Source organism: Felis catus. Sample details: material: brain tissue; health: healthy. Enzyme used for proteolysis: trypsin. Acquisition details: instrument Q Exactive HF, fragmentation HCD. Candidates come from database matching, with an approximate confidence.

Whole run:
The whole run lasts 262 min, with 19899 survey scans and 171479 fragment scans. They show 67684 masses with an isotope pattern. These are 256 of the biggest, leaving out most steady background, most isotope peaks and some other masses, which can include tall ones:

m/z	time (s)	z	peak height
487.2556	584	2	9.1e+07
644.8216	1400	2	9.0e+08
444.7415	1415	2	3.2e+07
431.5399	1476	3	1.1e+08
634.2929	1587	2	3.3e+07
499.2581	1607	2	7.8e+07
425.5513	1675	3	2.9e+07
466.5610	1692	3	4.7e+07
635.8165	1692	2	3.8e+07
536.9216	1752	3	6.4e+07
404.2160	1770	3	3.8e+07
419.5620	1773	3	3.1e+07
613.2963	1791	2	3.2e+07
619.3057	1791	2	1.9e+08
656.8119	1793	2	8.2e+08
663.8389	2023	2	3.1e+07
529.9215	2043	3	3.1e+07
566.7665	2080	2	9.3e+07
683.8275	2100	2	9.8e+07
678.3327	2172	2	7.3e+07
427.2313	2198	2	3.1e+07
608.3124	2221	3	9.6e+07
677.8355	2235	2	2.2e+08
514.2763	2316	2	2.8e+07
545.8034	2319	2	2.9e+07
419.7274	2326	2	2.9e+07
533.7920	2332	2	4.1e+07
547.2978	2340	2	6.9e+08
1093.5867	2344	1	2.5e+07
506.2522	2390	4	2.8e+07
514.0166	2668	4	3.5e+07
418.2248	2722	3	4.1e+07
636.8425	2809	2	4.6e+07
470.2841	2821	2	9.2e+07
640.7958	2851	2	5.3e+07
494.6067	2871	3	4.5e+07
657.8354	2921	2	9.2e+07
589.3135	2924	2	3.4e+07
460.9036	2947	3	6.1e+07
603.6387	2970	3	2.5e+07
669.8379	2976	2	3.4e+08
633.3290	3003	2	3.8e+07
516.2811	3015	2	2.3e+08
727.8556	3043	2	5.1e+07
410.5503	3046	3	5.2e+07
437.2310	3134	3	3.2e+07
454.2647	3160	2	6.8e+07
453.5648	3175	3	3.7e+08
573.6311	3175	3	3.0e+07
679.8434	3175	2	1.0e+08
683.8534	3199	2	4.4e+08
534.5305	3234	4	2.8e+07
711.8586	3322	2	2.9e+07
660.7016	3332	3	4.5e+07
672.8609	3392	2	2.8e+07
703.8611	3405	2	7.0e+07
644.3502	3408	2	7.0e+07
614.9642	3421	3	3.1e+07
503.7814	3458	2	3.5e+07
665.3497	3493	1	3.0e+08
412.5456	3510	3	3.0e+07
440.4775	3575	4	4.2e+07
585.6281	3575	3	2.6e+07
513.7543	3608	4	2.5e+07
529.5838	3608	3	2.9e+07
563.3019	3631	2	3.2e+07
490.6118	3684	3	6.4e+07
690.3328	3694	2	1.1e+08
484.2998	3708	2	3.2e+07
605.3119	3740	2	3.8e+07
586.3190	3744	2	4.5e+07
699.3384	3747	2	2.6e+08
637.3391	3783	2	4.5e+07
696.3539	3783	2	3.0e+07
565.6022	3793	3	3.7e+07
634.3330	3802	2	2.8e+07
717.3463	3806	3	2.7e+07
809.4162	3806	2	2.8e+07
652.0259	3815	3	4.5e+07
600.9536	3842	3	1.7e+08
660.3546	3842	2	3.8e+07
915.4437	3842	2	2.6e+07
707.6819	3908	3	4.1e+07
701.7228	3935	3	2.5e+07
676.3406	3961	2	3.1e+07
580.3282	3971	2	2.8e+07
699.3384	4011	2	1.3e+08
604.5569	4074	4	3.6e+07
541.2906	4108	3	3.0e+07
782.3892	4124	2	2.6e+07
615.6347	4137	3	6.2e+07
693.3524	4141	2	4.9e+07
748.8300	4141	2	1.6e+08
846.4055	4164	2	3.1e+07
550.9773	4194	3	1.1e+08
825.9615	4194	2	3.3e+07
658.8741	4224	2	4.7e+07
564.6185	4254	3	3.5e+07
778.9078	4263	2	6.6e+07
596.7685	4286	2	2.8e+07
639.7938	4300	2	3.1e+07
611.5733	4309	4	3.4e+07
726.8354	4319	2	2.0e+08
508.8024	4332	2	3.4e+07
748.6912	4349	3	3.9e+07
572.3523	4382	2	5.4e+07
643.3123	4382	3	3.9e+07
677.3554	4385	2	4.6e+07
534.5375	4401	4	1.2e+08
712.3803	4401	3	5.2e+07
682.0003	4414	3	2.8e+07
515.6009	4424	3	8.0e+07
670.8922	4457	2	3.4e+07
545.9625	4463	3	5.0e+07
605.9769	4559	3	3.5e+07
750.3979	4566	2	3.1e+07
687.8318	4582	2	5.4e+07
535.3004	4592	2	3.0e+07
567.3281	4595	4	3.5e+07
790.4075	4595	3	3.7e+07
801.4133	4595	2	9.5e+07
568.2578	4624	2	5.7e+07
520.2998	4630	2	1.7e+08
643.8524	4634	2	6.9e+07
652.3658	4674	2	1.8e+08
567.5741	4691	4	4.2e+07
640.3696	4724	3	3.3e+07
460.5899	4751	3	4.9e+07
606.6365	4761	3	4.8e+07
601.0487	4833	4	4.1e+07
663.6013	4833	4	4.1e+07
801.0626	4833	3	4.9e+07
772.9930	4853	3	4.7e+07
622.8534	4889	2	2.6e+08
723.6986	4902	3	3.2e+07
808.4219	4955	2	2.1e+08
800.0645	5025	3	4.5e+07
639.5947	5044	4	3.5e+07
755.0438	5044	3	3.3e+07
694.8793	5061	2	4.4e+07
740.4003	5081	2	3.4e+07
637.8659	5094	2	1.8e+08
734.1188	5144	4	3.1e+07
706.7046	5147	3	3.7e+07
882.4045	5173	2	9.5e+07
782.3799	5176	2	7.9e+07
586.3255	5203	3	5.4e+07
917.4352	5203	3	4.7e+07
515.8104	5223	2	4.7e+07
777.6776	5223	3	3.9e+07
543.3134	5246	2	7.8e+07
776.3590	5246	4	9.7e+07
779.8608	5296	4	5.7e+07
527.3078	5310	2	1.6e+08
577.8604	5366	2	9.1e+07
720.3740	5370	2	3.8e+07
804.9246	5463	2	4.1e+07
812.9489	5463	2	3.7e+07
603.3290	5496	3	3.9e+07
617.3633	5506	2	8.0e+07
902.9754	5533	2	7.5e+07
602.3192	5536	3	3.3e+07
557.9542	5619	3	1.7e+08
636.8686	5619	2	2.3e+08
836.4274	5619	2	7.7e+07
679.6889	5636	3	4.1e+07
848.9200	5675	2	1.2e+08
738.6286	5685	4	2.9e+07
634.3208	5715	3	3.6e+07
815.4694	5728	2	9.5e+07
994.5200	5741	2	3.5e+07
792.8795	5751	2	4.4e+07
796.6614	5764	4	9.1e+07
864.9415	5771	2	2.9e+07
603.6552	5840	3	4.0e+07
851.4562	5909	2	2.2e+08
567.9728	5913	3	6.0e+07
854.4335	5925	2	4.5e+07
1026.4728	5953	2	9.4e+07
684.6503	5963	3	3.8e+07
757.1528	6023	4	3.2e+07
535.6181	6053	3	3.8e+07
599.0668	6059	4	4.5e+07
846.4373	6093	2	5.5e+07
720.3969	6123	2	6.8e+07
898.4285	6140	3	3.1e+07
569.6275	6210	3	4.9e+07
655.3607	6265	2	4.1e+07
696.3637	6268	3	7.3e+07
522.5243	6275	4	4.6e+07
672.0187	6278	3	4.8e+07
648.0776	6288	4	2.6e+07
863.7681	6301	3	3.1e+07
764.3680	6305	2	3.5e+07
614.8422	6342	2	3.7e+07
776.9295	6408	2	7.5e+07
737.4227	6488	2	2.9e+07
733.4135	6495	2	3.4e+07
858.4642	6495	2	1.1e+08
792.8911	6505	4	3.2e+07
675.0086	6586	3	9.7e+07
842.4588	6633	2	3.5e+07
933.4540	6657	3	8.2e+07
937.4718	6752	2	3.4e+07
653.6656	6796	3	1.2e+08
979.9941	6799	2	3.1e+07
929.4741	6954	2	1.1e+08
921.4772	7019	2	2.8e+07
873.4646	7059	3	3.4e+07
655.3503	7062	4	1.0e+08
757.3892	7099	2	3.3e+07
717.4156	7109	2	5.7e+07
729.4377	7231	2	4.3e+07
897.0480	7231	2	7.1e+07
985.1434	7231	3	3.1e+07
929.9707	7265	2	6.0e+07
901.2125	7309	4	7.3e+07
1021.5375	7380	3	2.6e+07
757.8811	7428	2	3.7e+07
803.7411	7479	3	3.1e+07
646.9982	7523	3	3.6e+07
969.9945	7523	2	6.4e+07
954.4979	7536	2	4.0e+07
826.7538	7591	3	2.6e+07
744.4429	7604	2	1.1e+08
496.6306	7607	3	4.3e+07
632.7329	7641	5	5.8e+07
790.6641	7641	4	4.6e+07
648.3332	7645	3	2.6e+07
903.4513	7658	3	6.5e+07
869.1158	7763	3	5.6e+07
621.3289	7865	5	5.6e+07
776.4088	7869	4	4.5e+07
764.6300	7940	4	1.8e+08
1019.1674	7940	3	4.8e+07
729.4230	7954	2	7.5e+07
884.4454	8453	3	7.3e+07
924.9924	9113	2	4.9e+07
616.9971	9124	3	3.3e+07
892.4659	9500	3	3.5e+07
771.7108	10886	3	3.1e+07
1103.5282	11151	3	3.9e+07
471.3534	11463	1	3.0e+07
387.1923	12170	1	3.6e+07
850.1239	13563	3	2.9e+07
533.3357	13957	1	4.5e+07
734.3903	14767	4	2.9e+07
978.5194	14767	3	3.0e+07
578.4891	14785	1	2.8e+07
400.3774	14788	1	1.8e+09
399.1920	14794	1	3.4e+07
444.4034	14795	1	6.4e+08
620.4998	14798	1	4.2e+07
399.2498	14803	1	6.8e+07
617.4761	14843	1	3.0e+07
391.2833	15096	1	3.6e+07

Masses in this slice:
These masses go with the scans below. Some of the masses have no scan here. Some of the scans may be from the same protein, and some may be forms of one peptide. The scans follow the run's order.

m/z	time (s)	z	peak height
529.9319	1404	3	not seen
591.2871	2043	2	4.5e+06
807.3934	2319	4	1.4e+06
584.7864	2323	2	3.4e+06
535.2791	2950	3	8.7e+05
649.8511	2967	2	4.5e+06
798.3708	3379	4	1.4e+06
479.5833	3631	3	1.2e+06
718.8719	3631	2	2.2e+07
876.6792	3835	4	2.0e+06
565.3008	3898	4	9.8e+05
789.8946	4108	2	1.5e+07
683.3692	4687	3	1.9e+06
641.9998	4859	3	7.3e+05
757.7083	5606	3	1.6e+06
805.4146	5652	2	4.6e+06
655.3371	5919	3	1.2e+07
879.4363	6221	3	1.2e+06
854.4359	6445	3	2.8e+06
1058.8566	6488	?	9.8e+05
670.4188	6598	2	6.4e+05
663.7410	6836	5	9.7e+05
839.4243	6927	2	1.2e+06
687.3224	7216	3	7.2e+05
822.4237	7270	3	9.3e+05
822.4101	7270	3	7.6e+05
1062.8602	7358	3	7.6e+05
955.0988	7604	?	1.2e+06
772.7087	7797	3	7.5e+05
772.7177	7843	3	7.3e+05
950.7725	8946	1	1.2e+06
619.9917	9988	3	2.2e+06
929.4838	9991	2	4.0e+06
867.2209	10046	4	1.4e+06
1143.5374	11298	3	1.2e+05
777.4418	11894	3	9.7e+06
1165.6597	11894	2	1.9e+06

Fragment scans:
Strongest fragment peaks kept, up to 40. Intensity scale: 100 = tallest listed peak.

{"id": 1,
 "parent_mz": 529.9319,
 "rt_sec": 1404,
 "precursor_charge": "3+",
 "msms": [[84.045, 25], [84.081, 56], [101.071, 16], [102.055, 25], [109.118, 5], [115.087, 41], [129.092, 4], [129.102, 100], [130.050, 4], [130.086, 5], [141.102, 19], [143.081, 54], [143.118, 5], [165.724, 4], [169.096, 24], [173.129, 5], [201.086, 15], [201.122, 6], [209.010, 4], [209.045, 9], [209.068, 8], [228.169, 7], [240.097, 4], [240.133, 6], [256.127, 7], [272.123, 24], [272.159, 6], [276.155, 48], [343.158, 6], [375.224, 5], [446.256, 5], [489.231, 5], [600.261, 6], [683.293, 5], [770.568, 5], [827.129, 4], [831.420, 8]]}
Peak annotations:
276.155 → y2
375.224 → y3
446.256 → y4
143.081 → b2
272.123 → b3
343.158 → b4
130.050 → y1-H2O
115.087 → a2
240.133 → internal APA
256.127 → internal PAS
272.159 → internal TVA
600.261 → internal PASSEQ
84.045 → immonium E-H2O
84.081 → immonium K-NH3
101.071 → immonium Q
102.055 → immonium E
Top hit: AAEAPASSEQTVAVKE, probability 0.90
Source protein: Brain abundant membrane attached signal protein 1 (BASP1, A0ABI7YMM6)

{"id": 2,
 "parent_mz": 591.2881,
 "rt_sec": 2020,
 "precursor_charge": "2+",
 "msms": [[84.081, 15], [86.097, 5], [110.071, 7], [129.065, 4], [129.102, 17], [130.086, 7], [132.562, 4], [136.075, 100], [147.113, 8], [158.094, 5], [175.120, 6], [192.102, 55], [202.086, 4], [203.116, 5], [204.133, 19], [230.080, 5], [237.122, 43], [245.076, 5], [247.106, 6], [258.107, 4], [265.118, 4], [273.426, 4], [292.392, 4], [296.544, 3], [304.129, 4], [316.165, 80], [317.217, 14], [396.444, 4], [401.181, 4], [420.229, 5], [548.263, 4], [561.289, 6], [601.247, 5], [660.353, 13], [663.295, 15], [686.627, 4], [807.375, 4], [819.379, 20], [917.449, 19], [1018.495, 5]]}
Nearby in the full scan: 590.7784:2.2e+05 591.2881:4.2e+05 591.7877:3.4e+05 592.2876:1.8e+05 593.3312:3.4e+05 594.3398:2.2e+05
Peak annotations:
147.113 → y1
204.133 → y2
317.217 → y3
561.289 → y5
660.353 → y6
917.449 → y9
1018.495 → y10
265.118 → b2
129.102 → y1-H2O
130.086 → y1-NH3
247.106 → b2-H2O
304.129 → b3-H2O
237.122 → a2
129.065 → internal GA
245.076 → internal DE
258.107 → internal GAE
84.081 → immonium K-NH3
86.097 → immonium L/I
136.075 → immonium Y
Top hit: YTGAEVDELGK, probability 0.99
Source protein: Phosphatidylethanolamine-binding protein 1 (PEBP1, A0ABI7Z938)

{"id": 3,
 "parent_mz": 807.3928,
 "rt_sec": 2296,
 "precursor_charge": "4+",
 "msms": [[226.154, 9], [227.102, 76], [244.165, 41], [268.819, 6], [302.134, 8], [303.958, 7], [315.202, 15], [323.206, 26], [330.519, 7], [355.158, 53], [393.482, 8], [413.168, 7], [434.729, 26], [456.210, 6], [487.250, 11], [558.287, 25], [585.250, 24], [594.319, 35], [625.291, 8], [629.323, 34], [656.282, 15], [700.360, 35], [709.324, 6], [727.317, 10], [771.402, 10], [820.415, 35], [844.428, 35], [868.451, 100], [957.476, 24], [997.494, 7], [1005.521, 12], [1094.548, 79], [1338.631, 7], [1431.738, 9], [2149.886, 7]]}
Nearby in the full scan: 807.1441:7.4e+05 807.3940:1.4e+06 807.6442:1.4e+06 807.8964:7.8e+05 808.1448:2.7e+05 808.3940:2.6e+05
Peak annotations:
244.165 → y2
315.202 → y3
487.250 → y5
558.287 → y6
629.323 → y7
700.360 → y8
771.402 → y9
868.451 → y10
434.729 → y10^2
997.494 → y11
1094.548 → y12
844.428 → y18^2
957.476 → y20^2
656.282 → b6
226.154 → y2-H2O
227.102 → internal EP
302.134 → internal TEA
323.206 → internal PPK
355.158 → internal PEQ
456.210 → internal PEQT
585.250 → internal PEQTE
594.319 → internal PPKAAE
Top hit: AEPEQTEAAAEGKPEPPKAAEPEPAAAAGDAPK at M+1, probability 0.90
Source protein: Brain abundant membrane attached signal protein 1 (BASP1, A0ABI7YMM6)

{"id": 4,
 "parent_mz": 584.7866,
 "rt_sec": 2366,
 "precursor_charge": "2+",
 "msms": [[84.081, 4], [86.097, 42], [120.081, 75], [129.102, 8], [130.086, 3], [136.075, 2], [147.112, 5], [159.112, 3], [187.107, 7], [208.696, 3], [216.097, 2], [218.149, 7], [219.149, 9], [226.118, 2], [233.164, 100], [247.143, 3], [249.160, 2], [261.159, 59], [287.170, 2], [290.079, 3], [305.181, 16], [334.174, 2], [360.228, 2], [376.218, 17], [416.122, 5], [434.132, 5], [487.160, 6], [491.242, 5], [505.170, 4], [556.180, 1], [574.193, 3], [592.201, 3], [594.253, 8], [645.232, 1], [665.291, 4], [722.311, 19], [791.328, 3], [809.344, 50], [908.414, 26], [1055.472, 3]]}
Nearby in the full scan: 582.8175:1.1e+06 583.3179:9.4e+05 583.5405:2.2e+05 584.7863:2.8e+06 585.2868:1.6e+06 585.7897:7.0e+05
Peak annotations: no ion series assigned
Top hit: no confident match

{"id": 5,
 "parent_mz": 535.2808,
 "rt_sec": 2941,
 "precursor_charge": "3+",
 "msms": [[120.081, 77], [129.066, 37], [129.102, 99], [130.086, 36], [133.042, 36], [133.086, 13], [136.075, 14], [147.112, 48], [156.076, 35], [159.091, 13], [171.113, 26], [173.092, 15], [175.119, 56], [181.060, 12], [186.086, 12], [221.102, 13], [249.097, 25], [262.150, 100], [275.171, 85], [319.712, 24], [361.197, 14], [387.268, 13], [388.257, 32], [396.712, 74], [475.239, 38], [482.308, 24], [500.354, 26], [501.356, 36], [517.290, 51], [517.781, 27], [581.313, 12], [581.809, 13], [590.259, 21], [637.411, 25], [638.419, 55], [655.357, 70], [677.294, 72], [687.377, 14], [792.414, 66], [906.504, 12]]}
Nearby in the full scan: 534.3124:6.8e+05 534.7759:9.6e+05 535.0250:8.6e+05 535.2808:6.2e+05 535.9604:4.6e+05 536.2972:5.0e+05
Peak annotations:
175.119 → y1
361.197 → y2
475.239 → y3
590.259 → y4
677.294 → y5
159.091 → immonium W
Top hit: KLVTEQNLSDNWR at M+1, probability 0.85; something unlisted, probability 0.15
Source protein: Low molecular weight phosphotyrosine protein phosphatase (A0ABI7VQE3)

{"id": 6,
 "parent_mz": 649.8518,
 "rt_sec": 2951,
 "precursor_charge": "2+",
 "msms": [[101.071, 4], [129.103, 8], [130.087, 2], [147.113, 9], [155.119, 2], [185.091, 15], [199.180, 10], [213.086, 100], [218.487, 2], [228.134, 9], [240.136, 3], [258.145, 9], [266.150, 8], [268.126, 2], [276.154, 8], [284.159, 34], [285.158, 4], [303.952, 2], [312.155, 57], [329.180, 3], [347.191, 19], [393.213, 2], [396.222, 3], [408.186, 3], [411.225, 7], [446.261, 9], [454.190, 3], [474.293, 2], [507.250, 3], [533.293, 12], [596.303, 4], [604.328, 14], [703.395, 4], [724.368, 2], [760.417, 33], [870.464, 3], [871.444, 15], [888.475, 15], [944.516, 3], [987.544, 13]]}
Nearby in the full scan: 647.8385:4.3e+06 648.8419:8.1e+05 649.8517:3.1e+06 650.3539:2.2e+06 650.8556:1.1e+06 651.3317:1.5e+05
Peak annotations:
147.113 → y1
276.154 → y2
347.191 → y3
446.261 → y4
533.293 → y5
604.328 → y6
703.395 → y7
760.417 → y8
888.475 → y9
987.544 → y10
213.086 → b2
312.155 → b3
411.225 → b4
596.303 → b6
129.103 → y1-H2O
130.087 → y1-NH3
258.145 → y2-H2O
329.180 → y3-H2O
870.464 → y9-H2O
871.444 → y9-NH3
393.213 → b4-H2O
185.091 → a2
284.159 → a3
228.134 → internal VQ
101.071 → immonium Q
Top hit: [+26.0157]-EGVVQGVASVAEK, probability 0.90
Source protein: Beta-synuclein (SNCB, A0ABI7ZH18)

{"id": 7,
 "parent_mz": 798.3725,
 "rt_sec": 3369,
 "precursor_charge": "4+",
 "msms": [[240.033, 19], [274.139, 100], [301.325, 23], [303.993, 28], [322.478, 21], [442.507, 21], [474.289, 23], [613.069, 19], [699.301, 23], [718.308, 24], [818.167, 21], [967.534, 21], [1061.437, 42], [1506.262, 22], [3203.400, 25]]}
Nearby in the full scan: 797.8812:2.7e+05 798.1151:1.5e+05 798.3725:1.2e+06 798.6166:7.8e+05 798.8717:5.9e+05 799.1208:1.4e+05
Peak annotations:
274.139 → y3
718.308 → b7
1061.437 → b10
Top hit: DGSSKDQVEDLALNESGEEPQRPAHPEPGT at M+1, probability 0.55; something unlisted, probability 0.45
Source protein: Protein phosphatase 1 regulatory subunit 1B (PPP1R1B, A0ABI7ZN14), if the peptide is right

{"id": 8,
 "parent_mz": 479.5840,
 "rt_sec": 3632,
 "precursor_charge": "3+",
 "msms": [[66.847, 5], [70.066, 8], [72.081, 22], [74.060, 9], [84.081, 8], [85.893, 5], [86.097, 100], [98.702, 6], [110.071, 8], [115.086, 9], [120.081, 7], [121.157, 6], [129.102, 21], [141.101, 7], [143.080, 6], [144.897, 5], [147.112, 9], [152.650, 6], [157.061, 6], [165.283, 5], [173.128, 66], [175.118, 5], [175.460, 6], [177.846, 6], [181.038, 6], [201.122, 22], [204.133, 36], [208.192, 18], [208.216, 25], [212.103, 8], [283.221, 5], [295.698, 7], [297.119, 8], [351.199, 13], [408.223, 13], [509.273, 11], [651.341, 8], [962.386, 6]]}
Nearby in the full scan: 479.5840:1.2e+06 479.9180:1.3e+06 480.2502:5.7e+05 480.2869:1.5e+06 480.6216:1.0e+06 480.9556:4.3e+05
Peak annotations:
147.112 → y1
74.060 → y1^2
204.133 → y2
351.199 → y3
408.223 → y4
509.273 → y5
651.341 → y7
201.122 → b2
129.102 → y1-H2O
173.128 → a2
115.086 → internal AA-CO
143.080 → internal AA
72.081 → immonium V
84.081 → immonium K-NH3
86.097 → immonium L/I
120.081 → immonium F
Top hit: TVEGAGSIAAATGFGK, probability 0.90
Source protein: Alpha-synuclein (SNCA, A0ABI7Y1E3)

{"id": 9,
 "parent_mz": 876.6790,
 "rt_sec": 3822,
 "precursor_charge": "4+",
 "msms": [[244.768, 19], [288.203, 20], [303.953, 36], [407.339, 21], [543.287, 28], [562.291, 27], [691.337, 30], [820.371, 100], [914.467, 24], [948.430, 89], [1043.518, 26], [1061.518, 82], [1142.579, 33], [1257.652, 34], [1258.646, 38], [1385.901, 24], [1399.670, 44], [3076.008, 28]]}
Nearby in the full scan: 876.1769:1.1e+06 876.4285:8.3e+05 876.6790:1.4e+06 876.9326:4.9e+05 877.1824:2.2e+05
Peak annotations:
562.291 → y5
691.337 → y6
820.371 → y7
948.430 → y8
1061.518 → y9
1257.652 → y11
543.287 → b5
914.467 → b9
1043.518 → b10
1142.579 → b11
1399.670 → b13
1258.646 → y11+i
Top hit: RGTVEGSVQEVQEEKEAEASTPVLQEESSVNR at M+2, probability 0.90
Source protein: KIAA1045 RING finger domain-containing protein (PHF24, A0ABI7XJB5)

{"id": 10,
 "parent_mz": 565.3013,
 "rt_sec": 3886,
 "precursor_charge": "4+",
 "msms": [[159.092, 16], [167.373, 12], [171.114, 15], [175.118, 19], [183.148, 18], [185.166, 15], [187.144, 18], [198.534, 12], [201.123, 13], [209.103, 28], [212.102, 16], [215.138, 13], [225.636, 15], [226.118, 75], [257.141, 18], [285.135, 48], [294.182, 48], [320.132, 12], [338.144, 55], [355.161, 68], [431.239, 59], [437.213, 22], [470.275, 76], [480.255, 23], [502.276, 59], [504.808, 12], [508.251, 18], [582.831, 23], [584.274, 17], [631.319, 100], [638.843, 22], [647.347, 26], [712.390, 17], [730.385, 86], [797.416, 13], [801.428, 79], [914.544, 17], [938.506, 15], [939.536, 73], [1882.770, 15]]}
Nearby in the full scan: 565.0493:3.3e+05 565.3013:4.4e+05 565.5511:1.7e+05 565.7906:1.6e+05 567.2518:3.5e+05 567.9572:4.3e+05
Peak annotations:
294.182 → y2
431.239 → y3
502.276 → y4
631.319 → y5
730.385 → y6
801.428 → y7
939.536 → b8
470.275 → b8^2
582.831 → b10^2
647.347 → b11^2
638.843 → b11-NH3^2
171.114 → internal AV
209.103 → internal AH
226.118 → internal PQ
257.141 → internal HF-CO
285.135 → internal HF
320.132 → internal EAH-H2O
338.144 → internal EAH
355.161 → internal PQE
437.213 → internal VEAH
Top hit: KVVDRPMLPQEYAVEAHFK at M+1, probability 0.99
Source protein: ArfGAP with dual PH domains 1 (ADAP1, A0ABI7W9W0)

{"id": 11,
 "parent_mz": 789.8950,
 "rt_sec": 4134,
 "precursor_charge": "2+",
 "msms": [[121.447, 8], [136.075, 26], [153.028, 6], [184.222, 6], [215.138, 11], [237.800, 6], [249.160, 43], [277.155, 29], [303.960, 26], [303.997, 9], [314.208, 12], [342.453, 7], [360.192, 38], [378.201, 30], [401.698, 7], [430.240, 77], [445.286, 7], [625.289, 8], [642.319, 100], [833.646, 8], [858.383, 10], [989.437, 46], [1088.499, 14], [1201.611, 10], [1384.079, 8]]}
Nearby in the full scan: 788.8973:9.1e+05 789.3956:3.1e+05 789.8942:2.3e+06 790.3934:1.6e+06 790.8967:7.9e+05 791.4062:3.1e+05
Peak annotations:
430.240 → y4
642.319 → y6
858.383 → y8
989.437 → y9
1088.499 → y10
277.155 → b2
378.201 → b3
625.289 → y6-NH3
360.192 → b3-H2O
249.160 → a2
215.138 → internal TL
314.208 → internal TLV
136.075 → immonium Y
Top hit: LYTLVMTDPDAPSR, probability 0.99
Source protein: Phosphatidylethanolamine-binding protein 1 (PEBP1, A0ABI7Z938)

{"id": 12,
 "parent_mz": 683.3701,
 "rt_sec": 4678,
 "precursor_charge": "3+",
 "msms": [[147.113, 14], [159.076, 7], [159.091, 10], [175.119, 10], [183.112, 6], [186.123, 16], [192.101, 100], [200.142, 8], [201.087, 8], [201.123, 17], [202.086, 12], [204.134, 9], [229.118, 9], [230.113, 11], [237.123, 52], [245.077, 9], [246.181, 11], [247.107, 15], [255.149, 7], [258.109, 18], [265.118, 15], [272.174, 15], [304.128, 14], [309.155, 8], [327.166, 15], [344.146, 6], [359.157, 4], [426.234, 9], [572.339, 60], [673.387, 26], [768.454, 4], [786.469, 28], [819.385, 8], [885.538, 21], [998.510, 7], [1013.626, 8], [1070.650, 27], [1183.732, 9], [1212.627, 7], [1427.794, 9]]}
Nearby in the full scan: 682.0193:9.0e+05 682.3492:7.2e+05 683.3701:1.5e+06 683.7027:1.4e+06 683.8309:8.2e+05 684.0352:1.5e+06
Relative to scan 2, the neutral mass is about 866.53 Da heavier. The peaks in common include that scan's b2 and y1. Shifted by that mass: scan 2's y2 to 1070.650 (y10 here), y3 to 1183.732 (y11 here), y5 to 1427.794 (y13 here).
Peak annotations:
147.113 → y1
246.181 → y2
572.339 → y5
673.387 → y6
786.469 → y7
885.538 → y8
1013.626 → y9
1070.650 → y10
1183.732 → y11
1427.794 → y13
265.118 → b2
768.454 → y7-H2O
247.107 → b2-H2O
304.128 → b3-H2O
237.123 → a2
159.076 → internal TG
186.123 → internal GK
201.087 → internal AE
201.123 → internal EV-CO
229.118 → internal EV
230.113 → internal TQ
245.077 → internal DE
258.109 → internal GAE
309.155 → internal PTQ-H2O
327.166 → internal PTQ
344.146 → internal EVD
359.157 → internal TGAE
426.234 → internal PTQV
Top hit: YTGAEVDELGKVLTPTQVK, probability 0.99
Source protein: Phosphatidylethanolamine-binding protein 1 (PEBP1, A0ABI7Z938)

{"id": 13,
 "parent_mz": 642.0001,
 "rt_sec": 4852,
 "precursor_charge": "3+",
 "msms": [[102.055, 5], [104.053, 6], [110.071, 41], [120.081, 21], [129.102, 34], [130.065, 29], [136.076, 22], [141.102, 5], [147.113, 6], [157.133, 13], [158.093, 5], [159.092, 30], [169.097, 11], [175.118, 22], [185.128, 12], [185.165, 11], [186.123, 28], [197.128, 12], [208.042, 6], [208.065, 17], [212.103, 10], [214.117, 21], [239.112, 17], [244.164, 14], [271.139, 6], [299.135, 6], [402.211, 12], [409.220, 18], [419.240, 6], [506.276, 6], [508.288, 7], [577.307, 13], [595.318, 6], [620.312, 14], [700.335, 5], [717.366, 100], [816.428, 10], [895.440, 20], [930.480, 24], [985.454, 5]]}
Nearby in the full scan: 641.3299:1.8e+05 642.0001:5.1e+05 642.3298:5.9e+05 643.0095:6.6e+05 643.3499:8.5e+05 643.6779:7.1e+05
Peak annotations:
175.118 → y1
419.240 → y3
506.276 → y4
620.312 → y5
717.366 → y6
816.428 → y7
930.480 → y8
239.112 → b2
409.220 → b4
508.288 → b5
595.318 → b6
895.440 → b9
158.093 → y1-NH3
402.211 → y3-NH3
700.335 → y6-NH3
577.307 → b6-H2O
186.123 → internal VN-CO
197.128 → internal VP
212.103 → internal PN
214.117 → internal VN
271.139 → internal GVN
299.135 → internal PNS
110.071 → immonium H
120.081 → immonium F
159.092 → immonium W
Top hit: HTAVVSWGGVNVPNSPFR, probability 0.99
Source protein: Calponin-homology (CH) domain-containing protein (FLNA, A0ABI7VSR4)

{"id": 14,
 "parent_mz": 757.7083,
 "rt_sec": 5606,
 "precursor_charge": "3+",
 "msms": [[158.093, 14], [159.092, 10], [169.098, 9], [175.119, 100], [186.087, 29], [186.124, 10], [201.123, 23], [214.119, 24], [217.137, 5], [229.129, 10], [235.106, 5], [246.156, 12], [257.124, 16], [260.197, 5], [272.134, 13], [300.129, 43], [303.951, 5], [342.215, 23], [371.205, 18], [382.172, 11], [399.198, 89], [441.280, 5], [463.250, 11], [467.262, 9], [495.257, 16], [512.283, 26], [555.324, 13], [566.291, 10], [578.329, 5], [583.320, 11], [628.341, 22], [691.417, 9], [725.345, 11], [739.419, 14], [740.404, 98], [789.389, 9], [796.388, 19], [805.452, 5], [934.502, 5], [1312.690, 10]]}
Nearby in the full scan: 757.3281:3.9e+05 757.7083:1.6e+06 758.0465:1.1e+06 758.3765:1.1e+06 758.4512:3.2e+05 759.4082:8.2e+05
Peak annotations:
260.197 → y2
578.329 → y5
691.417 → y6
805.452 → y7
934.502 → y8
1312.690 → y11
214.119 → b2
186.124 → a2
159.092 → immonium W
Top hit: VNESTQNWHQLENIGNFIK, probability 0.90
Source protein: Calponin (CNN1, A0ABI7ZVX9)

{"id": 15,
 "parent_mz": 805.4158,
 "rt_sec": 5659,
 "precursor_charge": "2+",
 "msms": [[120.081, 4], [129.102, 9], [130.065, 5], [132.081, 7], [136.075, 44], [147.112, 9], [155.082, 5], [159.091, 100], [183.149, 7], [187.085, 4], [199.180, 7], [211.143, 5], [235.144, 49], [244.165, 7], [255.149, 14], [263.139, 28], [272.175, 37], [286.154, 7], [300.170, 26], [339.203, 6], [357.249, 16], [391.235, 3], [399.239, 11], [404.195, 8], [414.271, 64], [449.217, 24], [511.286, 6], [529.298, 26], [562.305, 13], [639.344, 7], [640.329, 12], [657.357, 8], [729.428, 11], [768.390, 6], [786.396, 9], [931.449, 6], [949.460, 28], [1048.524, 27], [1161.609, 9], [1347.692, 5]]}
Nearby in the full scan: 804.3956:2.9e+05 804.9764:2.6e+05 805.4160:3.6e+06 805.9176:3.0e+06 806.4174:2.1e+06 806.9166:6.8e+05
Peak annotations:
147.112 → y1
357.249 → y3
414.271 → y4
529.298 → y5
657.357 → y6
786.396 → y7
949.460 → y8
1048.524 → y9
1161.609 → y10
1347.692 → y11
263.139 → b2
449.217 → b3
562.305 → b4
129.102 → y1-H2O
640.329 → y6-NH3
768.390 → y7-H2O
931.449 → y8-H2O
235.144 → a2
155.082 → internal GP
183.149 → internal PL-CO
211.143 → internal PL
272.175 → internal WL-CO
286.154 → internal VW
300.170 → internal WL
399.239 → internal VWL
136.075 → immonium Y
159.091 → immonium W
Top hit: YVWLVYEQN[+0.9840]GPLK, probability 0.99
Source protein: Phosphatidylethanolamine-binding protein 1 (PEBP1, A0ABI7Z938)

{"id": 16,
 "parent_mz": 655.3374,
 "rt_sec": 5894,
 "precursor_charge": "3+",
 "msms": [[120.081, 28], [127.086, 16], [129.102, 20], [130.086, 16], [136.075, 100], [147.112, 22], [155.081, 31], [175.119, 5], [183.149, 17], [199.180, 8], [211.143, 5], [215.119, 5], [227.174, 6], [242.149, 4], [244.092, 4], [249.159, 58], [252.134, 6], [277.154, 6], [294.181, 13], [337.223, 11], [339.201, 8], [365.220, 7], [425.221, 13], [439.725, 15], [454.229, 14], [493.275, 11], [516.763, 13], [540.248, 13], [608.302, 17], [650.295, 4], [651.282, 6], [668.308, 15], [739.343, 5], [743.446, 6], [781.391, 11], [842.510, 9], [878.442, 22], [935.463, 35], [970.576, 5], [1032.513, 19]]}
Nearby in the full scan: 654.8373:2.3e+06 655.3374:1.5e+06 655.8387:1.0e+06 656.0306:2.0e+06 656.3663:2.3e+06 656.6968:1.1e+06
Peak annotations:
175.119 → y1
878.442 → y8
439.725 → y8^2
935.463 → y9
1032.513 → y10
516.763 → y10^2
Top hit: GTPTGQGPVHPGSLLGAMMR, probability 0.60; something unlisted, probability 0.40
Source protein: Aryl hydrocarbon receptor (LOC101101073, A0ABI8A9Z5), if the peptide is right

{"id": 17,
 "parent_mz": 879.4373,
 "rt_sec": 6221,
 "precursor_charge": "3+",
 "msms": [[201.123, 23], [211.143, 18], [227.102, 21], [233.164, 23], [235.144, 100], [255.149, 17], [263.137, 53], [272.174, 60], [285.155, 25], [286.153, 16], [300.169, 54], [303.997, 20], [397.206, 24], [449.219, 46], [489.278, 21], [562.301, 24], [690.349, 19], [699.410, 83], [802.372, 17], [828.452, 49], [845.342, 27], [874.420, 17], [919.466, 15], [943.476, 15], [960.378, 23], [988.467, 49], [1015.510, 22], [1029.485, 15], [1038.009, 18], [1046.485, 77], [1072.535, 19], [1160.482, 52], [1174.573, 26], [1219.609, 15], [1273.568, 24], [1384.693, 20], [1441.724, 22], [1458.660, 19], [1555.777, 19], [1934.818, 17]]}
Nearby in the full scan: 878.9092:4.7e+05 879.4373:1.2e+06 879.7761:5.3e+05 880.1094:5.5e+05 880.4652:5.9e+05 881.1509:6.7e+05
Against scan 15, this peptide measures about 1026.47 Da heavier. Recurring here: scan 15's b2, b3 and b4. Shifted by that mass: that scan's y5 to 1555.777 (y14 here).
Peak annotations:
489.278 → y4
699.410 → y6
828.452 → y7
943.476 → y8
1046.485 → y9
1174.573 → y10
1384.693 → y12
1441.724 → y13
1555.777 → y14
988.467 → y17^2
1038.009 → y18^2
263.137 → b2
449.219 → b3
562.301 → b4
1029.485 → y18-NH3^2
235.144 → a2
201.123 → internal LS
211.143 → internal PL
227.102 → internal EP
272.174 → internal WL-CO
286.153 → internal VW
300.169 → internal WL
Top hit: YVWLVYEQNGPLKCDEPILSNR, probability 0.99
Source protein: Phosphatidylethanolamine-binding protein 1 (PEBP1, A0ABI7Z938)

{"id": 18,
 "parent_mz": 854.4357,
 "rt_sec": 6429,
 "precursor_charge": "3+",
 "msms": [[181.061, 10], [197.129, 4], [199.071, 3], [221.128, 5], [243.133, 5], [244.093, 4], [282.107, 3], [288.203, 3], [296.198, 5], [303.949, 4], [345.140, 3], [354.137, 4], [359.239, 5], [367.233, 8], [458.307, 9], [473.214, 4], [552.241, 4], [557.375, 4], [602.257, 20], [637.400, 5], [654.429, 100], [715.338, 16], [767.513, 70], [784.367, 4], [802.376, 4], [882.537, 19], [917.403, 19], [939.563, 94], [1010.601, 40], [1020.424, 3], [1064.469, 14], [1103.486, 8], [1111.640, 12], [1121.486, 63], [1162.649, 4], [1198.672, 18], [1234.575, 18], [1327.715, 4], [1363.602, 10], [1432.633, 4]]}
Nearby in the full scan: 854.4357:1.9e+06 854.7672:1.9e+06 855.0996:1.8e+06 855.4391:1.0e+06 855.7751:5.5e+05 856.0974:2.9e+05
Peak annotations:
288.203 → y2
359.239 → y3
458.307 → y4
557.375 → y5
654.429 → y6
767.513 → y7
882.537 → y8
939.563 → y9
1010.601 → y10
1111.640 → y11
1198.672 → y12
1327.715 → y13
473.214 → b4
602.257 → b5
715.338 → b6
802.376 → b7
917.403 → b8
1064.469 → b9
1121.486 → b10
1234.575 → b11
1363.602 → b12
637.400 → y6-NH3
784.367 → b7-H2O
1103.486 → b10-H2O
552.241 → b10-H2O^2
1432.633 → b13-H2O
221.128 → a2
197.129 → internal PV
243.133 → internal EL
244.093 → internal AGD
296.198 → internal PVV
345.140 → internal TAGD
367.233 → internal PVVA
Top hit: TFSHELSDFGLESTAGDIPVVAIR, probability 0.99
Source protein: Protein disulfide-isomerase (PDIA3, A0ABI8ACP4)

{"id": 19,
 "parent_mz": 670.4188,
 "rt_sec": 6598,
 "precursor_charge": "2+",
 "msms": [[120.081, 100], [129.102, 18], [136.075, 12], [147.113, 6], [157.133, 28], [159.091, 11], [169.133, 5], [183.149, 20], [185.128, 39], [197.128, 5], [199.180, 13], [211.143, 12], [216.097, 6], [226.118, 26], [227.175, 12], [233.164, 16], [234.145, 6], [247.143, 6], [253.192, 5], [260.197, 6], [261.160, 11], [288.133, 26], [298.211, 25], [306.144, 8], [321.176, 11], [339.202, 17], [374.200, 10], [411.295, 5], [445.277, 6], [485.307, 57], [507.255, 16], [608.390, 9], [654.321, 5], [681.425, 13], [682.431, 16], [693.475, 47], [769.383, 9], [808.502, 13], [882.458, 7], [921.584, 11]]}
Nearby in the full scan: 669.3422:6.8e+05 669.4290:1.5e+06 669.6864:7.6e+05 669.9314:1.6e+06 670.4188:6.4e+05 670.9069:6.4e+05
Peak annotations:
147.113 → y1
261.160 → y2
445.277 → y4
185.128 → b2
298.211 → b3
129.102 → y1-H2O
157.133 → a2
Top hit: LAIQDLKLLANK, probability 0.90
Source protein: Integrator complex subunit 7 (INTS7, A0ABI7WA24)

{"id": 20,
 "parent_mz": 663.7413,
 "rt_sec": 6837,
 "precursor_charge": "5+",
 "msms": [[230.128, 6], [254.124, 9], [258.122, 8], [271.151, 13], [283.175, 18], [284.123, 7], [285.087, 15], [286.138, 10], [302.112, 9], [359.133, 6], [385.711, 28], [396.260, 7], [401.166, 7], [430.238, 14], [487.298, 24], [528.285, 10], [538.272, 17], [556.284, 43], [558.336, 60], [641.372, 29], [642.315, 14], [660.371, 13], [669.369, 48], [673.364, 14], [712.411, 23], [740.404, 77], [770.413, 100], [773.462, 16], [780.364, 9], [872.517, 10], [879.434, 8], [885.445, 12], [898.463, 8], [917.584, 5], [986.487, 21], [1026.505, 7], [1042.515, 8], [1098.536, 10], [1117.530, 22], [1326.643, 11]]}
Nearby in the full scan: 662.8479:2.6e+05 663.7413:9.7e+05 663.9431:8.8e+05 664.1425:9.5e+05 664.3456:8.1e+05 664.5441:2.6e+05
Peak annotations:
487.298 → y4
558.336 → y5
673.364 → y6
770.413 → y7
385.711 → y7^2
885.445 → y8
986.487 → y9
1117.530 → y10
271.151 → b2
556.284 → b5
669.369 → b6
740.404 → b7
1098.536 → b10
1326.643 → b12
254.124 → b2-NH3
538.272 → b5-H2O
528.285 → a5
641.372 → a6
712.411 → a7
230.128 → internal AW-CO
258.122 → internal AW
283.175 → internal PGK
284.123 → internal PDA
286.138 → internal PTS
302.112 → internal WD
359.133 → internal WDG
396.260 → internal PGKL
401.166 → internal DGLD
660.371 → internal PGKLYT
Top hit: NRPTSIAWDGLDPGKLYTLVMTDPDAPSRK, probability 0.90
Source protein: Phosphatidylethanolamine-binding protein 1 (PEBP1, A0ABI7Z938)

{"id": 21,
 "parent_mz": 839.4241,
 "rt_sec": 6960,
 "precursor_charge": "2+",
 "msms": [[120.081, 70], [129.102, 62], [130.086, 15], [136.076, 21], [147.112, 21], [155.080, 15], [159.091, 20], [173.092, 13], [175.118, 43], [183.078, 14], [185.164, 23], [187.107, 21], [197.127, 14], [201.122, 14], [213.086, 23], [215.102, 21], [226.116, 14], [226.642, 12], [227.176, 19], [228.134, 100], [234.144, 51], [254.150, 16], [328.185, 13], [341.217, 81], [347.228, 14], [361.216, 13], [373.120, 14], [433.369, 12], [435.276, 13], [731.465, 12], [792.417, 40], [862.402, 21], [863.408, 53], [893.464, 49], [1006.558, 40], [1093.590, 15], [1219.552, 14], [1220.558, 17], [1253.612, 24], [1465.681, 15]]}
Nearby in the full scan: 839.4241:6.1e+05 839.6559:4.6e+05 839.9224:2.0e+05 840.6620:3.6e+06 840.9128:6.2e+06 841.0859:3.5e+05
Peak annotations:
175.118 → y1
435.276 → y3
792.417 → y6
893.464 → y7
1006.558 → y8
1093.590 → y9
1253.612 → y10
1465.681 → y12
185.164 → a2
120.081 → immonium F
Top hit: VIPDC[+57.0215]SLTLEDFLR, probability 0.99
Source protein: KIAA1045 RING finger domain-containing protein (PHF24, A0ABI7XJB5)

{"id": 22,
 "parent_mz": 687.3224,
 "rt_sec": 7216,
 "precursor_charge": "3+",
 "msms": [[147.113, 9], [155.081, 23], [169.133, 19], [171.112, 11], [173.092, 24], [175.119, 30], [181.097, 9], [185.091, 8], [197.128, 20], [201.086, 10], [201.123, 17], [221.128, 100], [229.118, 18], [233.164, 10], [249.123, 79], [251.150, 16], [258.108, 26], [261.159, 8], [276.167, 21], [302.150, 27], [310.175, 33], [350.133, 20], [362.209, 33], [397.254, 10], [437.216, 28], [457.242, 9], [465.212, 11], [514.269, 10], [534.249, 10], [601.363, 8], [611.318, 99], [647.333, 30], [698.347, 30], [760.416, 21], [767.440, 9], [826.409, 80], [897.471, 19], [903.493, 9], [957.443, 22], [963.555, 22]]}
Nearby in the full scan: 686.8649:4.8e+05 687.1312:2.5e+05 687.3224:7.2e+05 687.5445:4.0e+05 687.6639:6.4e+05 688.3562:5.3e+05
Peak annotations:
147.113 → y1
310.175 → y2
457.242 → y3
514.269 → y4
611.318 → y5
698.347 → y6
826.409 → y8
957.443 → y9
249.123 → b2
362.209 → b3
221.128 → a2
155.081 → internal PG
185.091 → internal SP
201.123 → internal DL-CO
229.118 → internal DL
233.164 → internal FI-CO
261.159 → internal FI
302.150 → internal PGF
350.133 → internal FSD
465.212 → internal PGFY
Top hit: TFIFSDLDYMGASPGFYK at M+1, probability 0.99
Source protein: Tryptophan--tRNA ligase, cytoplasmic (WARS1, A0ABI7XNA1)

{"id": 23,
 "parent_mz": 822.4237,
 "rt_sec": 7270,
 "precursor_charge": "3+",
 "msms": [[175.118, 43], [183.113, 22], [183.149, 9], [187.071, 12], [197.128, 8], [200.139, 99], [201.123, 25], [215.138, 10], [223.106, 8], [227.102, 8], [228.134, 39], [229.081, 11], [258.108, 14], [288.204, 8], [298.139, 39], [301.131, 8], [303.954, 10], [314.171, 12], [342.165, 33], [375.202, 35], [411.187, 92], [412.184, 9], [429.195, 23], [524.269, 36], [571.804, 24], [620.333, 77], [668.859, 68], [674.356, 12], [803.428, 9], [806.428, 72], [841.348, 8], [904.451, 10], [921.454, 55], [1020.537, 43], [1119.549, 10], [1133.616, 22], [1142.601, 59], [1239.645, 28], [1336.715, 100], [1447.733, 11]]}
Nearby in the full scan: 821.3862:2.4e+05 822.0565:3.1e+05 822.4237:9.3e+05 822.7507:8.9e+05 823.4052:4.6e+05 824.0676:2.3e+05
Peak annotations:
175.118 → y1
288.204 → y2
806.428 → y6
921.454 → y7
1020.537 → y8
1133.616 → y9
1119.549 → y18^2
228.134 → b2
375.202 → b3
200.139 → a2
Top hit: NIFVYHEDGKEIVDWFNALR, probability 0.90
Source protein: ArfGAP with dual PH domains 1 (ADAP1, A0ABI7W9W0)

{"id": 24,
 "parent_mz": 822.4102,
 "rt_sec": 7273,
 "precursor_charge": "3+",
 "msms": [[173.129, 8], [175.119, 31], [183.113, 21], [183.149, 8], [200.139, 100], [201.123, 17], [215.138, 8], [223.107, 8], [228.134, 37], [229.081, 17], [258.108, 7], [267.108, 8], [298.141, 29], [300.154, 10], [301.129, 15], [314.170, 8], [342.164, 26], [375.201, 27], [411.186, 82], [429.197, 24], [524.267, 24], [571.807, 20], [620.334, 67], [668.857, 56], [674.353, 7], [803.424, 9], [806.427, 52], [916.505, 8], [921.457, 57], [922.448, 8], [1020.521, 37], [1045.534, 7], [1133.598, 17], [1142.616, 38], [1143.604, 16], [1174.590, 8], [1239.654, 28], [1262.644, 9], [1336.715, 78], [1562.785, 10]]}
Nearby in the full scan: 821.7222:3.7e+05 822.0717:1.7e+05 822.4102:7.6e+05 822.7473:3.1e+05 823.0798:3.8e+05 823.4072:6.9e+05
The same precursor as scan 23 and at about the same time. Shared peaks include scan 23's b2, b3, y1, y6, y7, y8 and y9.
Peak annotations:
175.119 → y1
806.427 → y6
921.457 → y7
1020.521 → y8
1133.598 → y9
1262.644 → y10
1562.785 → y13
228.134 → b2
375.201 → b3
200.139 → a2
Top hit: NIFVYHEDGKEIVDWFNALR, probability 0.90
Source protein: ArfGAP with dual PH domains 1 (ADAP1, A0ABI7W9W0)

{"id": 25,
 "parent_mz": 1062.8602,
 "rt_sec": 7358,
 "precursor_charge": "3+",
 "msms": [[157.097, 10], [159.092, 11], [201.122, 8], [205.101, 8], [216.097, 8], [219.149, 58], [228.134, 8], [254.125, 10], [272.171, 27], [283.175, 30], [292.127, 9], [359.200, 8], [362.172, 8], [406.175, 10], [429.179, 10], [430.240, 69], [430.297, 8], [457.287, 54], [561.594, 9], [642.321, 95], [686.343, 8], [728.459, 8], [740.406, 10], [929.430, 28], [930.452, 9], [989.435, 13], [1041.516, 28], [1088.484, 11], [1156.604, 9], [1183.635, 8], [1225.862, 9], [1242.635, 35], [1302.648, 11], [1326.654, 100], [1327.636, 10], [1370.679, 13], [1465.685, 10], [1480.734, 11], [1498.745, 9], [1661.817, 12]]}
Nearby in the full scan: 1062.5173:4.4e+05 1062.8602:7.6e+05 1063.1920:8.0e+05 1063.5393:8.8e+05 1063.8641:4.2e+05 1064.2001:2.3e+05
Compared with scan 20, the neutral mass is about 128.11 Da lighter. The peaks in common include that scan's b7 and b12. Moved by the same mass: that scan's y10 to 989.435 (y9 here).
Peak annotations:
359.200 → y3
430.240 → y4
642.321 → y6
989.435 → y9
1088.484 → y10
1302.648 → y12
1465.685 → y13
740.406 → b7
1041.516 → b9
1326.654 → b12
1480.734 → b14
254.125 → b2-NH3
1156.604 → b21-NH3^2
1370.679 → b25-NH3^2
201.122 → internal SI
283.175 → internal PGK
159.092 → immonium W
Top hit: NRPTSIAWDGLDPGKLYTLVMTDPDAPSR, probability 0.90
Source protein: Phosphatidylethanolamine-binding protein 1 (PEBP1, A0ABI7Z938)

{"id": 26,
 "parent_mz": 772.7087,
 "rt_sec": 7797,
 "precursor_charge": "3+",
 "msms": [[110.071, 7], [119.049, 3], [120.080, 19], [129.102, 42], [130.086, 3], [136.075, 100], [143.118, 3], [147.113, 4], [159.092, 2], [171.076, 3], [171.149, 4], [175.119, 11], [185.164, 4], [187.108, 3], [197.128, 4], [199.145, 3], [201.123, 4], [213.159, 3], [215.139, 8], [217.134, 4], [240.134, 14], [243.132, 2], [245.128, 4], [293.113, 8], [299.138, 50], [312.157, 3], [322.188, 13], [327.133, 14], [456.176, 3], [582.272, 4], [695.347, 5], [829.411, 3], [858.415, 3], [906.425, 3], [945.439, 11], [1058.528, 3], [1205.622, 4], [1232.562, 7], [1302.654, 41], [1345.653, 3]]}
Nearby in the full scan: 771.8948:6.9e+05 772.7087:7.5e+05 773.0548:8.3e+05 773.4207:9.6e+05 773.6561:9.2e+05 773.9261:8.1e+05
Peak annotations:
175.119 → y1
322.188 → y2
582.272 → y4
695.347 → y5
858.415 → y6
945.439 → y7
1058.528 → y8
1302.654 → y10
327.133 → b2
456.176 → b3
299.138 → a2
201.123 → internal IS
215.139 → internal EI-CO
217.134 → internal PF-CO
243.132 → internal EI
245.128 → internal PF
293.113 → internal YE
120.080 → immonium F
136.075 → immonium Y
Top hit: YYEISTEKPFLSYLMEFR, probability 0.99
Source protein: Coronin (CORO2B, A0ABI7Z424)

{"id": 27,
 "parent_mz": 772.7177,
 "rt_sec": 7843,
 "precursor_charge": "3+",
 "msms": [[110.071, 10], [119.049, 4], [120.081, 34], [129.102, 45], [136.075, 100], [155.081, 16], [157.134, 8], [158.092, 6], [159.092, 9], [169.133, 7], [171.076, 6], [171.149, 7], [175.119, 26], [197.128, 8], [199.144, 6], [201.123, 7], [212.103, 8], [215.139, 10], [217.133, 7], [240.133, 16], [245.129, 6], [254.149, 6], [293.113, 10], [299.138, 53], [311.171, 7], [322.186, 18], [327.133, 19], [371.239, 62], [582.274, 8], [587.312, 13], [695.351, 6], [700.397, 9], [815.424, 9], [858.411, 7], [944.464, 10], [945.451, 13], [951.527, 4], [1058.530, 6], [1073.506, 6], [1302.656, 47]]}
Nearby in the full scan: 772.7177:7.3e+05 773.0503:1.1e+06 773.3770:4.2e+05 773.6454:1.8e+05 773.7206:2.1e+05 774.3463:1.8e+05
Same precursor as scan 26. Shared peaks include scan 26's y1, y2, y4, y5, y6, y7, y8 and y10.
Peak annotations:
175.119 → y1
322.186 → y2
582.274 → y4
695.351 → y5
858.411 → y6
945.451 → y7
1058.530 → y8
1302.656 → y10
327.133 → b2
158.092 → y1-NH3
299.138 → a2
201.123 → internal IS
217.133 → internal PF-CO
245.129 → internal PF
293.113 → internal YE
120.081 → immonium F
136.075 → immonium Y
Top hit: YYEISTEKPFLSYLMEFR, probability 0.99
Source protein: Coronin (CORO2B, A0ABI7Z424)

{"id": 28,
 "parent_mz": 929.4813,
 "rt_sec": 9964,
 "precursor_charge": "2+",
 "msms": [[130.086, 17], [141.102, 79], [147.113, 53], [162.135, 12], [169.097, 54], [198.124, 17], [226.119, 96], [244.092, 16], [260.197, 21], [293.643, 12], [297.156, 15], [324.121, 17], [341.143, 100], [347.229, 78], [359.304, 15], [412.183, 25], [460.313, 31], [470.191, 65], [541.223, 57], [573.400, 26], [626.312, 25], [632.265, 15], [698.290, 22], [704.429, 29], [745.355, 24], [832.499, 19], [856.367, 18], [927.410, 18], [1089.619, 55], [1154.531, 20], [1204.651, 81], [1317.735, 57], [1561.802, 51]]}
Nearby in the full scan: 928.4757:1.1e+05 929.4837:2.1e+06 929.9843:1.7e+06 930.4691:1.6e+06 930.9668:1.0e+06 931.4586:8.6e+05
Peak annotations:
147.113 → y1
260.197 → y2
347.229 → y3
460.313 → y4
573.400 → y5
704.429 → y6
832.499 → y7
1089.619 → y10
1204.651 → y11
1317.735 → y12
1561.802 → y14
169.097 → b2
297.156 → b3
412.183 → b4
541.223 → b5
856.367 → b8
927.410 → b9
1154.531 → b11
130.086 → y1-NH3
141.102 → a2
198.124 → internal PQ-CO
226.119 → internal PQ
244.092 → internal QD
341.143 → internal PQD
470.191 → internal PQDE
Top hit: APQDEIDSAVQMLLSLK, probability 0.99
Source protein: Tryptophan--tRNA ligase, cytoplasmic (WARS1, A0ABI7XNA1)

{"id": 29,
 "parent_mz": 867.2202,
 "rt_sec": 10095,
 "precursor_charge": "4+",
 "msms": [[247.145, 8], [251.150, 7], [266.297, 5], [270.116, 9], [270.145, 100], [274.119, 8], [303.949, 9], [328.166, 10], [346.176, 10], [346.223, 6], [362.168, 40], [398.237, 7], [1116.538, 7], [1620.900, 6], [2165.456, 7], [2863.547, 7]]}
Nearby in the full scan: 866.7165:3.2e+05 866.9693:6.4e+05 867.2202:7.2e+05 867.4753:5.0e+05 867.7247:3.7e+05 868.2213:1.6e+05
Peak annotations:
270.145 → y3
398.237 → y4
247.145 → b2
362.168 → b3
1116.538 → b9-H2O
251.150 → internal IH
328.166 → internal PTF-H2O
346.176 → internal PTF
Top hit: FVDWPTFLQENVVYILAARPNSAAIHLKPPG at M+2, probability 0.45; FVDWPTFLQEN[+0.9840]VVYILAARPNSAAIHLKPPG at M+1, probability 0.05; FVDWPTFLQENVVYILAARPN[+0.9840]SAAIHLKPPG at M+1, probability 0.05; something unlisted, probability 0.45
Either deamidation, or the instrument picked a heavier isotope.
Source protein: KIAA1045 RING finger domain-containing protein (PHF24, A0ABI7XJB5), if the peptide is right

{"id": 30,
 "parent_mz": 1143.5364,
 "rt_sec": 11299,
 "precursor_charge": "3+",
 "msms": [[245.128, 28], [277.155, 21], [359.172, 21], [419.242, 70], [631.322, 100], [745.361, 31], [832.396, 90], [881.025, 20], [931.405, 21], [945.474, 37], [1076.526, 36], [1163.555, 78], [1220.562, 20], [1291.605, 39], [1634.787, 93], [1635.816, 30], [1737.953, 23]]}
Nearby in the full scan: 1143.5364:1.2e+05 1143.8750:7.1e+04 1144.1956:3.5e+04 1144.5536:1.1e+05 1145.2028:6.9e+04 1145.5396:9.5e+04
Peak annotations:
419.242 → y3
631.322 → y5
745.361 → y6
832.396 → y7
945.474 → y8
1076.526 → y9
1163.555 → y10
1291.605 → y11
1634.787 → y14
931.405 → b8
245.128 → internal PF
359.172 → internal MVQ
Top hit: QLMSNPEMMVQIM[+15.9949]ENPFVQSMLSNPDLMR at M+2, probability 0.45; QLMSNPEMM[+15.9949]VQIMENPFVQSMLSNPDLMR at M+2, probability 0.25; QLMSNPEM[+15.9949]MVQIMENPFVQSMLSNPDLMR at M+2, probability 0.10; QLM[+15.9949]SNPEMMVQIMENPFVQSMLSNPDLMR at M+2, probability 0.05; something unlisted, probability 0.15
Too few site-determining ions to place the modification firmly.
Source protein: Ubiquitin-like domain-containing protein (UBQLN1, A0ABI7WJ91)

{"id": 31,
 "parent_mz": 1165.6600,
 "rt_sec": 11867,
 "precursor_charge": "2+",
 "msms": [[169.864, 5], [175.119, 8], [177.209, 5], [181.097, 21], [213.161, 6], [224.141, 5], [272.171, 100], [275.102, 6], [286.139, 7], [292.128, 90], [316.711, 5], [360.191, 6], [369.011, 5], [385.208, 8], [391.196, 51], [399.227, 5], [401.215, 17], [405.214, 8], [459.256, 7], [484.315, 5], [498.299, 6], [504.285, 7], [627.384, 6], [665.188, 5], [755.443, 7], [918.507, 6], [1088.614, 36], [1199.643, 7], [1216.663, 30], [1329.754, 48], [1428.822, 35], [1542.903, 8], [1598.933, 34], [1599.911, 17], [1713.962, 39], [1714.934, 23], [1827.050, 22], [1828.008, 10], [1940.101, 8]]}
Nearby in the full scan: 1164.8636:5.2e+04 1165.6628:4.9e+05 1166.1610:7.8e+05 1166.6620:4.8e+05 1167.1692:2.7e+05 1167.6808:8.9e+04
Peak annotations:
175.119 → y1
272.171 → y2
401.215 → y3
627.384 → y5
755.443 → y6
918.507 → y7
1088.614 → y9
1216.663 → y10
1329.754 → y11
1428.822 → y12
1598.933 → y14
1713.962 → y15
1827.050 → y16
1940.101 → y17
292.128 → b2
391.196 → b3
504.285 → b4
1199.643 → y10-NH3
275.102 → b2-NH3
213.161 → internal VL
286.139 → internal LDG
385.208 → internal DGLV
399.227 → internal LLDG
405.214 → internal LYQ
Top hit: YQVLLDGLVLQGLYQLLEPR, probability 0.99
Source protein: ATPase H+ transporting V1 subunit E1 (ATP6V1E1, A0ABI7Z0R8)

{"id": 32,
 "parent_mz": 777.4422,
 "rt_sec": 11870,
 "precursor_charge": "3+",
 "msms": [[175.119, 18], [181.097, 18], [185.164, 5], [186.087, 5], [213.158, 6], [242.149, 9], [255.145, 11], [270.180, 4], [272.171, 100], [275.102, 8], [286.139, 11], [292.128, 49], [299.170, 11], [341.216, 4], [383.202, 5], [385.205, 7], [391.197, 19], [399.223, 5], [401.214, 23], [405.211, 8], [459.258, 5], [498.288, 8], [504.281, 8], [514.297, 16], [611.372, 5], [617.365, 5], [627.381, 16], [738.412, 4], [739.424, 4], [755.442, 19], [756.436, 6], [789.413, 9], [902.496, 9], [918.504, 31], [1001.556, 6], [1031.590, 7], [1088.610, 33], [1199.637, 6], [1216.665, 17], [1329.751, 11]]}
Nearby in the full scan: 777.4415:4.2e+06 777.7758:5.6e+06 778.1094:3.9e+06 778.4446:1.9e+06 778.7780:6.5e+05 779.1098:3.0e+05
The same neutral mass as scan 31, at another charge and at about the same time. Recurring here: scan 31's y2, y3, y5, y6, y7, y9, y10 and y11.
Peak annotations:
175.119 → y1
272.171 → y2
401.214 → y3
514.297 → y4
627.381 → y5
755.442 → y6
918.504 → y7
1031.590 → y8
1088.610 → y9
1216.665 → y10
1329.751 → y11
292.128 → b2
391.197 → b3
504.281 → b4
617.365 → b5
789.413 → b7
902.496 → b8
1001.556 → b9
255.145 → y2-NH3
383.202 → y3-H2O
738.412 → y6-NH3
1199.637 → y10-NH3
275.102 → b2-NH3
185.164 → internal VL-CO
186.087 → internal QG
213.158 → internal VL
242.149 → internal LQ
270.180 → internal GLV
286.139 → internal LDG
299.170 → internal LQG
341.216 → internal QVL
385.205 → internal DGLV
399.223 → internal LLDG
405.211 → internal LYQ
Top hit: YQVLLDGLVLQGLYQLLEPR, probability 0.99
Source protein: ATPase H+ transporting V1 subunit E1 (ATP6V1E1, A0ABI7Z0R8)

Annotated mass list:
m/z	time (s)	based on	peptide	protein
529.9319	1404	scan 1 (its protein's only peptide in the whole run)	AAEAPASSEQTVAVKE	BASP1 (rests on one peptide)
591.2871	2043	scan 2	YTGAEVDELGK	PEBP1
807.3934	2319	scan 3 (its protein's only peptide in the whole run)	AEPEQTEAAAEGKPEPPKAAEPEPAAAAGDAPK at M+1	BASP1 (rests on one peptide)
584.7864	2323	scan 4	unassigned	-
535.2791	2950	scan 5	KLVTEQNLSDNWR at M+1	Low molecular weight phosphotyrosine protein phosphatase (A0ABI7VQE3)
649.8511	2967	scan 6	[+26.0157]-EGVVQGVASVAEK	SNCB
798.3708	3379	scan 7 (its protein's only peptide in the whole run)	DGSSKDQVEDLALNESGEEPQRPAHPEPGT at M+1 (uncertain)	PPP1R1B, if the peptide is right (rests on one peptide)
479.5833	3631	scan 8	TVEGAGSIAAATGFGK	SNCA
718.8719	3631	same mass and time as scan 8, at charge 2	TVEGAGSIAAATGFGK	SNCA
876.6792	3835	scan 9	RGTVEGSVQEVQEEKEAEASTPVLQEESSVNR at M+2	PHF24
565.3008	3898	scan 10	KVVDRPMLPQEYAVEAHFK at M+1	ADAP1
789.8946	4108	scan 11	LYTLVMTDPDAPSR	PEBP1
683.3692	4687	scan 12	YTGAEVDELGKVLTPTQVK	PEBP1
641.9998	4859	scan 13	HTAVVSWGGVNVPNSPFR	FLNA
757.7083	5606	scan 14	VNESTQNWHQLENIGNFIK	CNN1
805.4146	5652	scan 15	YVWLVYEQN[+0.9840]GPLK	PEBP1
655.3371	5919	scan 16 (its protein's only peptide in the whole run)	GTPTGQGPVHPGSLLGAMMR (uncertain)	Aryl hydrocarbon receptor (A0ABI8A9Z5), if the peptide is right (rests on one peptide)
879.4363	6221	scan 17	YVWLVYEQNGPLKCDEPILSNR	PEBP1
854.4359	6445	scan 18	TFSHELSDFGLESTAGDIPVVAIR	PDIA3
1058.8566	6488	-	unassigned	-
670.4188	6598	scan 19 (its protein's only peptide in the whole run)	LAIQDLKLLANK	INTS7 (rests on one peptide)
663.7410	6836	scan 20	NRPTSIAWDGLDPGKLYTLVMTDPDAPSRK	PEBP1
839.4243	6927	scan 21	VIPDC[+57.0215]SLTLEDFLR	PHF24
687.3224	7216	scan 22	TFIFSDLDYMGASPGFYK at M+1	WARS1
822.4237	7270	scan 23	NIFVYHEDGKEIVDWFNALR	ADAP1
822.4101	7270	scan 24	NIFVYHEDGKEIVDWFNALR	ADAP1
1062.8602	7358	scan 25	NRPTSIAWDGLDPGKLYTLVMTDPDAPSR	PEBP1
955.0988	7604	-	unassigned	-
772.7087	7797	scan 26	YYEISTEKPFLSYLMEFR	CORO2B
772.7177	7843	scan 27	YYEISTEKPFLSYLMEFR	CORO2B
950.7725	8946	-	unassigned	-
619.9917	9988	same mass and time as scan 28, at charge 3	APQDEIDSAVQMLLSLK	WARS1
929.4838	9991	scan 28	APQDEIDSAVQMLLSLK	WARS1
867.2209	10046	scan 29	FVDWPTFLQENVVYILAARPNSAAIHLKPPG at M+2 (only a guess)	PHF24, if the peptide is right
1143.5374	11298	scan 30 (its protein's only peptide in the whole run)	QLMSNPEMMVQIM[+15.9949]ENPFVQSMLSNPDLMR at M+2 (site uncertain)	UBQLN1 (rests on one peptide)
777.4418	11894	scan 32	YQVLLDGLVLQGLYQLLEPR	ATP6V1E1
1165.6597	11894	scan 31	YQVLLDGLVLQGLYQLLEPR	ATP6V1E1

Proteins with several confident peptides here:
- Scans 1 and 3: 2 peptides of Brain abundant membrane attached signal protein 1 (BASP1, A0ABI7YMM6). These scans cover residues 109-141 and 226-241 of its 241 residues.
- Scans 2, 11, 12, 15, 17, 20 and 25: 7 peptides of Phosphatidylethanolamine-binding protein 1 (PEBP1, A0ABI7Z938). These scans cover residues 72-120 and 163-184 of its 230 residues.
- Scans 9 and 21: 2 peptides of KIAA1045 RING finger domain-containing protein (PHF24, A0ABI7XJB5). These scans cover residues 45-76 and 212-225 of its 400 residues. Scan 29 may belong here too.
- Scans 10, 23 and 24: 2 peptides of ArfGAP with dual PH domains 1 (ADAP1, A0ABI7W9W0). These scans cover residues 274-293 and 420-438 of its 441 residues.
- Scans 22 and 28: 2 peptides of Tryptophan--tRNA ligase, cytoplasmic (WARS1, A0ABI7XNA1). These scans cover residues 36-52 and 237-254 of its 476 residues.